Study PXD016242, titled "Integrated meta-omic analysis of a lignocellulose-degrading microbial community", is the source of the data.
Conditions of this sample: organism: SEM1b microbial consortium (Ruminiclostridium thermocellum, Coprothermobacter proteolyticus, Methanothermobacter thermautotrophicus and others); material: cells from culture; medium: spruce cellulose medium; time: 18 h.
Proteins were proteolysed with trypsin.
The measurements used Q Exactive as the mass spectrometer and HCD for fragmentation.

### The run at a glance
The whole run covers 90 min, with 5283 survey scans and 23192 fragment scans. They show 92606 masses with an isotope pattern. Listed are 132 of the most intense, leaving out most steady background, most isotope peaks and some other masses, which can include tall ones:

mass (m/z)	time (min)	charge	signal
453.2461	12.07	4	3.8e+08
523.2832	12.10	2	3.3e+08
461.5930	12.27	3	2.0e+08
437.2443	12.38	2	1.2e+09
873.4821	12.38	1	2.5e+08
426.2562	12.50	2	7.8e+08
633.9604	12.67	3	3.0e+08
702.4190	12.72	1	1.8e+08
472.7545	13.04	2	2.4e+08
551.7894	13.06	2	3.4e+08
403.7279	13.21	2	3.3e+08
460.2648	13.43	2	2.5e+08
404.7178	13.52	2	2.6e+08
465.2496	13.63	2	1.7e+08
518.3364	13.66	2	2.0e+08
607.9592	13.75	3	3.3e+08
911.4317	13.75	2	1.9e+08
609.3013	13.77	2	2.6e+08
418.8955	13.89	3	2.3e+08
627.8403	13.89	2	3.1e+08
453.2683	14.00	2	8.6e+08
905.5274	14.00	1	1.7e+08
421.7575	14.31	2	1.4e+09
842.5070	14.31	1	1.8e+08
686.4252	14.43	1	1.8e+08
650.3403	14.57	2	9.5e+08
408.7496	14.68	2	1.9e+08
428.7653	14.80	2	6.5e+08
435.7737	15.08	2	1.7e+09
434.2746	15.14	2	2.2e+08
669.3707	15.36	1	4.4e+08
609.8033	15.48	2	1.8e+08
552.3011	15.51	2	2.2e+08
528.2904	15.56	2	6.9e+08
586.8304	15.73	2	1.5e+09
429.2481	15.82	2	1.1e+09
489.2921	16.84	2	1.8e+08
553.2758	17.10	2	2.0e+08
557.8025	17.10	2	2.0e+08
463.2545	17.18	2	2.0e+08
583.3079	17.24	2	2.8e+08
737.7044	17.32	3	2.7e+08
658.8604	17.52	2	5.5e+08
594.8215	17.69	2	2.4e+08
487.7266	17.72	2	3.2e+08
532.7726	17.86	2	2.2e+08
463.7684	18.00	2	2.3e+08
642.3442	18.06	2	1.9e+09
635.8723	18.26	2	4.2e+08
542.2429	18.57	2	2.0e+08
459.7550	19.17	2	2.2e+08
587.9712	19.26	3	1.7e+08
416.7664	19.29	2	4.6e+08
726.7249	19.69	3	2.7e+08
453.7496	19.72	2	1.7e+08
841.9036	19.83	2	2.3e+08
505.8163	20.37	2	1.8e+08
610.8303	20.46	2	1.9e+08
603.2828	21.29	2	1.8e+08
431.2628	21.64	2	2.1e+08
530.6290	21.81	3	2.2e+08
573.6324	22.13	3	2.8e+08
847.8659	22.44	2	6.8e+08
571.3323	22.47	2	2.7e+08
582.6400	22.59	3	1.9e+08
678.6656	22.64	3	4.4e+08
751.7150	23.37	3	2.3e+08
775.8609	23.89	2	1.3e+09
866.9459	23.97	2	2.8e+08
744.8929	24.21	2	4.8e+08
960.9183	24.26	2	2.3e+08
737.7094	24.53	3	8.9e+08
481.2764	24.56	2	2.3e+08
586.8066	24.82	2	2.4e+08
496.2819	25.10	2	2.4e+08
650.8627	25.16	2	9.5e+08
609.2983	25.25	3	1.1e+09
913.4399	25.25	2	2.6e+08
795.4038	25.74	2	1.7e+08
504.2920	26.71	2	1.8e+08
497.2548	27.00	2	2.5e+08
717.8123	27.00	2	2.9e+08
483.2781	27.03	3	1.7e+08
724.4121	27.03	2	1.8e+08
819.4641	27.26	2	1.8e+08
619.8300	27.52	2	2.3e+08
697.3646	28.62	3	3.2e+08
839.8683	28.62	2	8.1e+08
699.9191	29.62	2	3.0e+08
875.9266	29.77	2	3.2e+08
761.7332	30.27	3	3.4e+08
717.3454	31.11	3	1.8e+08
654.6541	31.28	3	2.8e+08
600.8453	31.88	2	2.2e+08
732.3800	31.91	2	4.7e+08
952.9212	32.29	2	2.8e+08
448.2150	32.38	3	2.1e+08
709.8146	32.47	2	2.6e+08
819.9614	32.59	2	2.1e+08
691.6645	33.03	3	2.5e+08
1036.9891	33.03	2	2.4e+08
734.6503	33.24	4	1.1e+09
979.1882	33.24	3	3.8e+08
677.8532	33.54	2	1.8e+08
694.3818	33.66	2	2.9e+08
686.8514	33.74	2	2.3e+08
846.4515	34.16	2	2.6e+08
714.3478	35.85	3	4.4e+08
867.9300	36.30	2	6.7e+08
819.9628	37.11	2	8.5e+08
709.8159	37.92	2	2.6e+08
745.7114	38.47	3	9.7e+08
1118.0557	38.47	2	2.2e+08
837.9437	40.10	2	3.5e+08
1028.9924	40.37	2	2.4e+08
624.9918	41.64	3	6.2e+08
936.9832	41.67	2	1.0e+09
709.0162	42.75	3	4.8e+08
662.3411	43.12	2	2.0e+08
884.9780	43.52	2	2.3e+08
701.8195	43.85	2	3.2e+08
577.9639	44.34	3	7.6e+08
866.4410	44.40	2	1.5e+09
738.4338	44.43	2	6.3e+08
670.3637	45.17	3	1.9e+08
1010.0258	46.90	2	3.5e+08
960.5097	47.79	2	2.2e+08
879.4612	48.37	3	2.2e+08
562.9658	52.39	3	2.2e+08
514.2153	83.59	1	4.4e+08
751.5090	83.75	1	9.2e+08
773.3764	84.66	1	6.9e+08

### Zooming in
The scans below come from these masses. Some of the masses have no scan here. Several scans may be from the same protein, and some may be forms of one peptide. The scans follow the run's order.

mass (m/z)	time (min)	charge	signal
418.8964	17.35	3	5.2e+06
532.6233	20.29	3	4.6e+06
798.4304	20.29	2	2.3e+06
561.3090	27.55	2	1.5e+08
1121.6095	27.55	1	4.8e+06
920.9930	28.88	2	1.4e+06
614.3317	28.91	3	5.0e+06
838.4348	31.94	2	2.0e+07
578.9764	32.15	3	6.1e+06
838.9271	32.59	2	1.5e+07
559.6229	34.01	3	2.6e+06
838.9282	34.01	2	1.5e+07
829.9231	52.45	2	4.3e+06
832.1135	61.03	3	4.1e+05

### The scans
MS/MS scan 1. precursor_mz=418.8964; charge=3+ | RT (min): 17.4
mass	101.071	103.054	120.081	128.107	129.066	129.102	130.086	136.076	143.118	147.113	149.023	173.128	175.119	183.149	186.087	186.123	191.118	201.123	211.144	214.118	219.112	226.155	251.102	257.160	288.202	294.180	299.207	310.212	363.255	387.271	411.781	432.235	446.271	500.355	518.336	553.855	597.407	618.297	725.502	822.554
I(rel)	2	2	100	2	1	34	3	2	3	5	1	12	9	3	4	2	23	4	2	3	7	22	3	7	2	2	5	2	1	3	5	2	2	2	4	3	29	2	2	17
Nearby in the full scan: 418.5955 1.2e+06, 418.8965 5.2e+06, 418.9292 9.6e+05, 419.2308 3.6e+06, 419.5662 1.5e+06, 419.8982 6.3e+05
Annotation: nothing assigned
ID: unidentified
Seems to contain ions of: FAGGVPKPIVLR/3 at m/z 418.60, with y1 175.119, b2 219.112, y2 288.202, y3 387.271, y4 500.355, y5 597.407, y6 725.502, y7 822.554

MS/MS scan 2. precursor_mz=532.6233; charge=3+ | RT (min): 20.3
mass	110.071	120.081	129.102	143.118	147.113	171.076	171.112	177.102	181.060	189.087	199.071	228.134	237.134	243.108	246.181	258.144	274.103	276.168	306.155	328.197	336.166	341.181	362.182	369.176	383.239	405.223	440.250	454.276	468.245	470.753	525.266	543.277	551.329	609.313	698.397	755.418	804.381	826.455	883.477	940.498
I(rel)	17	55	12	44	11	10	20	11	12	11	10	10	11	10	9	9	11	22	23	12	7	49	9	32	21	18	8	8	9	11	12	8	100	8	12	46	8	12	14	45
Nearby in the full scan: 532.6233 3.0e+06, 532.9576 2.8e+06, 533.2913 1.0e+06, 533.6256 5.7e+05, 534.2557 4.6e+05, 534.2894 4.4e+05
Annotation:
147.113 y1 +K
246.181 y2 +V
383.239 y3 +H
454.276 y4 +A
551.329 y5 +P
276.168 y5^2
698.397 y6 +F
755.418 y7 +G
826.455 y8 +A
883.477 y9 +G
940.498 y10 +G
470.753 y10^2
274.103 b3 +ESG
543.277 b6 +LVG
129.102 y1-H2O
199.071 b2-H2O
369.176 b4-H2O
468.245 b5-H2O
525.266 b6-H2O
189.087 a2
143.118 int(GL-CO)
171.112 int(GL)
228.134 int(GLG)
237.134 int(HV)
243.108 int(GGAG)
258.144 int(SGL)
306.155 int(PAH)
405.223 int(PAHV)
110.071 immonium H
120.081 immonium F
ID: ESGLVGLGGAGFPAHVK
Probability correct: 0.99
From: Ion-translocating oxidoreductase complex subunit C (rnfC, A3DI53, Acetivibrio thermocellus)

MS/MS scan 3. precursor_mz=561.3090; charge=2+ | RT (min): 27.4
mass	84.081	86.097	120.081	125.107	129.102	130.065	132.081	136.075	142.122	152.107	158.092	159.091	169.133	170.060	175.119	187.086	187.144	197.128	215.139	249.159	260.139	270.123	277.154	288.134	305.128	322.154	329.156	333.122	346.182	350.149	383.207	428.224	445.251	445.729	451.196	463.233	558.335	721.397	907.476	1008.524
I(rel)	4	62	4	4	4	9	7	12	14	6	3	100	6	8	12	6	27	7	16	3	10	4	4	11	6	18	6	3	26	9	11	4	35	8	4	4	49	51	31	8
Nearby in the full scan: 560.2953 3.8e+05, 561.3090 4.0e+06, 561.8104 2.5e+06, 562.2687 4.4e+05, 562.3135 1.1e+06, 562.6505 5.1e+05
Annotation:
175.119 y1 +R
346.182 y3 +GN
445.251 y4 +V
558.335 y5 +L
721.397 y6 +Y
907.476 y7 +W
1008.524 y8 +T
215.139 b2 +LT
158.092 y1-NH3
329.156 y3-NH3
428.224 y4-NH3
445.729 y7-NH3^2
197.128 b2-H2O
383.207 b3-H2O
187.144 a2
249.159 int(YL-CO)
260.139 int(TW-CO)
270.123 int(TW-H2O)
277.154 int(YL)
288.134 int(TW)
322.154 int(WY-CO)
350.149 int(WY)
451.196 int(TWY)
463.233 int(WYL)
86.097 immonium L/I
136.075 immonium Y
159.091 immonium W
ID: LTWYLVGNR
Probability correct: 0.99
From: Extracellular solute-binding protein family 1 (Cst_c26520, L7VS50, Thermoclostridium stercorarium)

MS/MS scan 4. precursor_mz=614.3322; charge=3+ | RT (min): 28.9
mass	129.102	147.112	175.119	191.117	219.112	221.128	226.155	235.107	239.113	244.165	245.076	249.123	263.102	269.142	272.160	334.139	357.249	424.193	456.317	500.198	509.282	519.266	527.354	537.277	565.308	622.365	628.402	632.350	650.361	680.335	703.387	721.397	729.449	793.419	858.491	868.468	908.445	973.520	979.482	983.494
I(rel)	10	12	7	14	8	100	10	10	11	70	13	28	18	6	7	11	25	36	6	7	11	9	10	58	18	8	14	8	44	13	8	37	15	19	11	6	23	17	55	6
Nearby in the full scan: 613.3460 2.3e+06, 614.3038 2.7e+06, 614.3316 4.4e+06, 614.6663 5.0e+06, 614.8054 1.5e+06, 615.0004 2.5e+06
Annotation:
147.112 y1 +K
244.165 y2 +P
357.249 y3 +L
456.317 y4 +V
527.354 y5 +A
628.402 y6 +T
729.449 y7 +T
858.491 y8 +E
973.520 y9 +D
239.113 b2 +HT
424.193 b4 +NA
537.277 b5 +L
269.142 b5^2
650.361 b6 +L
721.397 b7 +A
868.468 b8 +F
983.494 b9 +D
129.102 y1-H2O
226.155 y2-H2O
793.419 y15-NH3^2
519.266 b5-H2O
632.350 b6-H2O
703.387 b7-H2O
509.282 a5
622.365 a6
191.117 int(AF-CO)
219.112 int(AF)
235.107 int(FD-CO)
245.076 int(DE)
263.102 int(FD)
272.160 int(TAV)
334.139 int(AFD)
ID: HTNALLAFDETTAVLPK
Probability correct: 0.99
From: Ion-translocating oxidoreductase complex subunit C (rnfC, A3DI53, Acetivibrio thermocellus)

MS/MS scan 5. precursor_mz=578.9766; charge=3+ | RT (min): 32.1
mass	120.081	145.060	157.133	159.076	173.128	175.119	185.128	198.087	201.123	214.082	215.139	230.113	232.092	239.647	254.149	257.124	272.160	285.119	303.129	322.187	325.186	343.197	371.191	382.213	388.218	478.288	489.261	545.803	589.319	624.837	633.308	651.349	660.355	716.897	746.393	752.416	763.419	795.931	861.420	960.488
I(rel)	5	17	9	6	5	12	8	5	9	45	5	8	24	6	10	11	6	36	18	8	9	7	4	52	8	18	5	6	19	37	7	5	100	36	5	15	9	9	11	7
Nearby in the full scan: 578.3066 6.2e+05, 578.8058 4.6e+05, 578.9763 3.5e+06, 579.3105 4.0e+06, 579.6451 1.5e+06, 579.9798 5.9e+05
Annotation: nothing assigned
ID: not identified

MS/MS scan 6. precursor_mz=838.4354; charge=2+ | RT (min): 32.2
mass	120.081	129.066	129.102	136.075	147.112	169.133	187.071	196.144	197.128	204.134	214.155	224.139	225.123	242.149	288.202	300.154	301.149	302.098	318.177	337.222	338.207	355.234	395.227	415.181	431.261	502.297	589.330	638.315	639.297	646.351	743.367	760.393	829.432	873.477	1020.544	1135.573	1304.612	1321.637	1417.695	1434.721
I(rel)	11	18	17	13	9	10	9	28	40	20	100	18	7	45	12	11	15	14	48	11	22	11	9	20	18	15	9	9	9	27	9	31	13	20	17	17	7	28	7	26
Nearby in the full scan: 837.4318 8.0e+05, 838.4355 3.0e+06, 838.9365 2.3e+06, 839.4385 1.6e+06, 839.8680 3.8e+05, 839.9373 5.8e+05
Annotation:
147.112 y1 +K
204.134 y2 +G
318.177 y3 +N
431.261 y4 +I
502.297 y5 +A
589.330 y6 +S
646.351 y7 +G
760.393 y8 +N
873.477 y9 +L
1020.544 y10 +F
1135.573 y11 +D
1321.637 y13 +GE
1434.721 y14 +L
242.149 b2 +QI
355.234 b3 +L
129.102 y1-H2O
301.149 y3-NH3
743.367 y8-NH3
1304.612 y13-NH3
1417.695 y14-NH3
224.139 b2-H2O
225.123 b2-NH3
337.222 b3-H2O
338.207 b3-NH3
395.227 b4-NH3
638.315 b6-H2O
639.297 b6-NH3
214.155 a2
829.432 prec-H2O^2
187.071 int(GE)
300.154 int(LGE)
302.098 int(GED)
415.181 int(LGED)
120.081 immonium F
ID: QILGEDFLNGSAINGK
Probability correct: 0.99
From: Extracellular solute-binding protein family 1 (Cst_c26520, L7VS50, Thermoclostridium stercorarium)

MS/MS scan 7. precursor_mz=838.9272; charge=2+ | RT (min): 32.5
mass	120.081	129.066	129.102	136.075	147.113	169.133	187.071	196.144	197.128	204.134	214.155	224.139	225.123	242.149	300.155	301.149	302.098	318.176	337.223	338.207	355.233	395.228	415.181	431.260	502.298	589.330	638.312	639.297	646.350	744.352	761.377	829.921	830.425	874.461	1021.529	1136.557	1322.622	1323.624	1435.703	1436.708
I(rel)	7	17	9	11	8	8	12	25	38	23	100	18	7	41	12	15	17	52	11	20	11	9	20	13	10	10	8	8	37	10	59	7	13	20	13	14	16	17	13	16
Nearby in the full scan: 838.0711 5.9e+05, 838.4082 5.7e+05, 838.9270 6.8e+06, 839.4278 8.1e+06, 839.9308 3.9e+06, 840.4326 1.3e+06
Compared with scan 6, the neutral mass is about 0.98 Da heavier. Recurring here: scan 6's b3, y1, y2, y3, y4, y5, y6 and y7. Moved by the same mass: scan 6's y8 to 761.377, y9 to 874.461, y10 to 1021.529, y11 to 1136.557, y13 to 1322.622.
Annotation:
147.113 y1 +K
204.134 y2 +G
318.176 y3 +N
431.260 y4 +I
502.298 y5 +A
589.330 y6 +S
646.350 y7 +G
761.377 y8 +N(deam)
874.461 y9 +L
1021.529 y10 +F
1136.557 y11 +D
1322.622 y13 +GE
1435.703 y14 +L
242.149 b2 +QI
355.233 b3 +L
129.102 y1-H2O
301.149 y3-NH3
744.352 y8-NH3
224.139 b2-H2O
225.123 b2-NH3
337.223 b3-H2O
338.207 b3-NH3
395.228 b4-NH3
638.312 b6-H2O
639.297 b6-NH3
214.155 a2
829.921 prec-H2O^2
187.071 int(GE)
300.155 int(LGE)
302.098 int(GED)
415.181 int(LGED)
120.081 immonium F
830.425 prec-H2O^2 isotope
1323.624 y13 isotope
1436.708 y14 isotope
ID: QILGEDFLN(deam)GSAINGK
Probability correct: 0.99
From: Extracellular solute-binding protein family 1 (Cst_c26520, L7VS50, Thermoclostridium stercorarium)

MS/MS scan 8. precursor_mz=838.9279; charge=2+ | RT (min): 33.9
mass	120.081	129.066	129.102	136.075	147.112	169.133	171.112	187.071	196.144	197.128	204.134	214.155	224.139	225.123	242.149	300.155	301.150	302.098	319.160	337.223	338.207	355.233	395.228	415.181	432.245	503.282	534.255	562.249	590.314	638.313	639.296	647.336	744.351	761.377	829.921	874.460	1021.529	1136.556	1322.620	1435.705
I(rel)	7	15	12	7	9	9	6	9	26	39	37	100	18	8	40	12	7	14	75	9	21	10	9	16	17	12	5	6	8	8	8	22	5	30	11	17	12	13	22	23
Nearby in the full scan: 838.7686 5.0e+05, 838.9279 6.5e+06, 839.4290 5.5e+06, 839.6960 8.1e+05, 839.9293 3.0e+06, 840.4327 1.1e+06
Same precursor as scan 7. A modification may sit on another residue here, which would move the fragments between the two sites. The peaks in common include that scan's y1, y2, y8, y9, y10, y11, y13 and y14.
Annotation:
147.112 y1 +K
204.134 y2 +G
319.160 y3 +N(deam)
432.245 y4 +I
503.282 y5 +A
590.314 y6 +S
647.336 y7 +G
761.377 y8 +N
874.460 y9 +L
1021.529 y10 +F
1136.556 y11 +D
1322.620 y13 +GE
1435.705 y14 +L
242.149 b2 +QI
355.233 b3 +L
129.102 y1-H2O
301.150 y3-H2O
744.351 y8-NH3
224.139 b2-H2O
225.123 b2-NH3
337.223 b3-H2O
338.207 b3-NH3
395.228 b4-NH3
638.313 b6-H2O
639.296 b6-NH3
214.155 a2
829.921 prec-H2O^2
171.112 int(LG)
187.071 int(GE)
300.155 int(LGE)
302.098 int(GED)
415.181 int(LGED)
120.081 immonium F
ID: QILGEDFLNGSAIN(deam)GK
Probability correct: 0.99
From: Extracellular solute-binding protein family 1 (Cst_c26520, L7VS50, Thermoclostridium stercorarium)

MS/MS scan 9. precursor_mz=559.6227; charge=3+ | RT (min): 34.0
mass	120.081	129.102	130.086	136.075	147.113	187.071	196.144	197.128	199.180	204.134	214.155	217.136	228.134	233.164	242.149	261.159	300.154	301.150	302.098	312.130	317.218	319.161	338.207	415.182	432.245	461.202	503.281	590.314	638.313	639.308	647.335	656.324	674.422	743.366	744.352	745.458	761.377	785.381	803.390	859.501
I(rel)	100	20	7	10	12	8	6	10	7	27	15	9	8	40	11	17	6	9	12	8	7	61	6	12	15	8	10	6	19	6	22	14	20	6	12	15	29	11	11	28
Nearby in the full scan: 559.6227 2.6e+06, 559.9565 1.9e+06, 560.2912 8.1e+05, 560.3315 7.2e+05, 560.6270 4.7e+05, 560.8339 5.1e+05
Same neutral mass as scan 8, at another charge and at about the same time. Shared peaks include scan 8's y1, y2, y3, y4, y5, y6, y7 and y8.
Annotation:
147.113 y1 +K
204.134 y2 +G
319.161 y3 +N(deam)
432.245 y4 +I
503.281 y5 +A
590.314 y6 +S
647.335 y7 +G
761.377 y8 +N
242.149 b2 +QI
656.324 b6
803.390 b7 +F
129.102 y1-H2O
130.086 y1-NH3
301.150 y3-H2O
743.366 y8-H2O
744.352 y8-NH3
338.207 b3-NH3
638.313 b6-H2O
785.381 b7-H2O
214.155 a2
187.071 int(GE)
228.134 int(LN)
233.164 int(FL-CO)
261.159 int(FL)
300.154 int(LGE)
302.098 int(GED)
415.182 int(LGED)
120.081 immonium F
ID: QILGEDFLNGSAIN(deam)GK
Probability correct: 0.99
From: Extracellular solute-binding protein family 1 (Cst_c26520, L7VS50, Thermoclostridium stercorarium)

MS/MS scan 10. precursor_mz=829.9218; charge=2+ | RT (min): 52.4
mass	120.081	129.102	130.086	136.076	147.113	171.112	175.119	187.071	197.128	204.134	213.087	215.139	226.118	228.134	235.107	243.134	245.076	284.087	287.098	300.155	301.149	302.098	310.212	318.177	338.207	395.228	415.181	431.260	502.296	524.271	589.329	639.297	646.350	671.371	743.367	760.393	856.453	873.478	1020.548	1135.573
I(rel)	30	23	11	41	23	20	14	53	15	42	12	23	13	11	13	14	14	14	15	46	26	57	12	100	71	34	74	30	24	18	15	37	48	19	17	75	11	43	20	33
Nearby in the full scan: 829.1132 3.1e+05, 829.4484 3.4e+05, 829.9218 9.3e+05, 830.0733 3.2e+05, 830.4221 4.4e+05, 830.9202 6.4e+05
Against scan 6, the neutral mass is about 17.03 Da lighter. Shared peaks include scan 6's y4, y5, y6, y7, y8, y9, y10 and y11. Shifted by that mass: scan 6's b3 to 338.207.
Annotation:
147.113 y1 +K
204.134 y2 +G
318.177 y3 +N
431.260 y4 +I
502.296 y5 +A
589.329 y6 +S
646.350 y7 +G
760.393 y8 +N
873.478 y9 +L
1020.548 y10 +F
1135.573 y11 +D
338.207 b3 +(pyro)-QIL
395.228 b4 +G
524.271 b5 +E
639.297 b6 +D
129.102 y1-H2O
130.086 y1-NH3
301.149 y3-NH3
743.367 y8-NH3
856.453 y9-NH3
197.128 a2
310.212 a3
171.112 int(LG)
187.071 int(GE)
228.134 int(LN)
245.076 int(ED)
284.087 int(GED-H2O)
300.155 int(LGE)
302.098 int(GED)
415.181 int(LGED)
120.081 immonium F
ID: (pyro)-QILGEDFLNGSAINGK
Probability correct: 0.99
From: Extracellular solute-binding protein family 1 (Cst_c26520, L7VS50, Thermoclostridium stercorarium)

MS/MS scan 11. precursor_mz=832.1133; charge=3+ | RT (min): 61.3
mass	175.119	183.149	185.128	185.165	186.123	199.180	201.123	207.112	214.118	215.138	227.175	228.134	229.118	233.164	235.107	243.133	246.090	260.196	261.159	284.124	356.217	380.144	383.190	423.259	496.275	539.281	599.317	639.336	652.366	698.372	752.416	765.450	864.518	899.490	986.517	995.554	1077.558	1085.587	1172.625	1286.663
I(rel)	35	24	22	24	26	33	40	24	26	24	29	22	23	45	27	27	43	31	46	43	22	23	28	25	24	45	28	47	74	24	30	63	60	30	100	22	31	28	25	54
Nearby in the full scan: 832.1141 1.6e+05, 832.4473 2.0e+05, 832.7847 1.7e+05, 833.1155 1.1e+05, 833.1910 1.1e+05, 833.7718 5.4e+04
Annotation:
260.196 y2 +IK
423.259 y3 +Y
639.336 y5 +SE
752.416 y6 +I
899.490 y7 +F
986.517 y8 +S
1085.587 y9 +V
1172.625 y10 +S
1286.663 y11 +N
496.275 b5
652.366 b7 +GV
765.450 b8 +I
864.518 b9 +V
995.554 b10 +M
183.149 a2
186.123 int(NV-CO)
201.123 int(IS)
207.112 int(SF-CO)
214.118 int(NV)
233.164 int(FI-CO)
235.107 int(SF)
246.090 int(MN)
261.159 int(FI)
284.124 int(PAD)
380.144 int(SEY)
383.190 int(PADV)
539.281 int(PADVGV)
ID: LPADVGVIVMNVNSVSFISEYIK
Probability correct: 0.98
From: Ion-translocating oxidoreductase complex subunit C (rnfC, A3DI53, Acetivibrio thermocellus)

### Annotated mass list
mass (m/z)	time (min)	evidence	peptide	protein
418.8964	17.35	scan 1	unknown	-
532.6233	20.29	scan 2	ESGLVGLGGAGFPAHVK	rnfC
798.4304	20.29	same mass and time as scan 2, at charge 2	ESGLVGLGGAGFPAHVK	rnfC
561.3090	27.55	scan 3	LTWYLVGNR	Extracellular solute-binding protein family 1 (L7VS50)
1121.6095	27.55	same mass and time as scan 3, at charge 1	LTWYLVGNR	Extracellular solute-binding protein family 1 (L7VS50)
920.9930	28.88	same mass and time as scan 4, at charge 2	HTNALLAFDETTAVLPK	rnfC
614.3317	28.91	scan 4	HTNALLAFDETTAVLPK	rnfC
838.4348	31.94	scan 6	QILGEDFLNGSAINGK	Extracellular solute-binding protein family 1 (L7VS50)
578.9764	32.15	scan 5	unknown	-
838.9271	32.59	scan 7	QILGEDFLN(deam)GSAINGK	Extracellular solute-binding protein family 1 (L7VS50)
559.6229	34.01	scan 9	QILGEDFLNGSAIN(deam)GK	Extracellular solute-binding protein family 1 (L7VS50)
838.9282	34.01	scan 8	QILGEDFLNGSAIN(deam)GK	Extracellular solute-binding protein family 1 (L7VS50)
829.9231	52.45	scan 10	(pyro)-QILGEDFLNGSAINGK	Extracellular solute-binding protein family 1 (L7VS50)
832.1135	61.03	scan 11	LPADVGVIVMNVNSVSFISEYIK	rnfC

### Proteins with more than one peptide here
- Scans 2, 4 and 11: 3 peptides of Ion-translocating oxidoreductase complex subunit C (rnfC, A3DI53, Acetivibrio thermocellus). These scans cover residues 128-144, 253-275 and 344-360 of its 439 residues.
- Scans 3, 6, 7, 8, 9 and 10: 2 peptides of Extracellular solute-binding protein family 1 (Cst_c26520, L7VS50, Thermoclostridium stercorarium). These scans cover residues 55-63 and 148-163 of its 508 residues.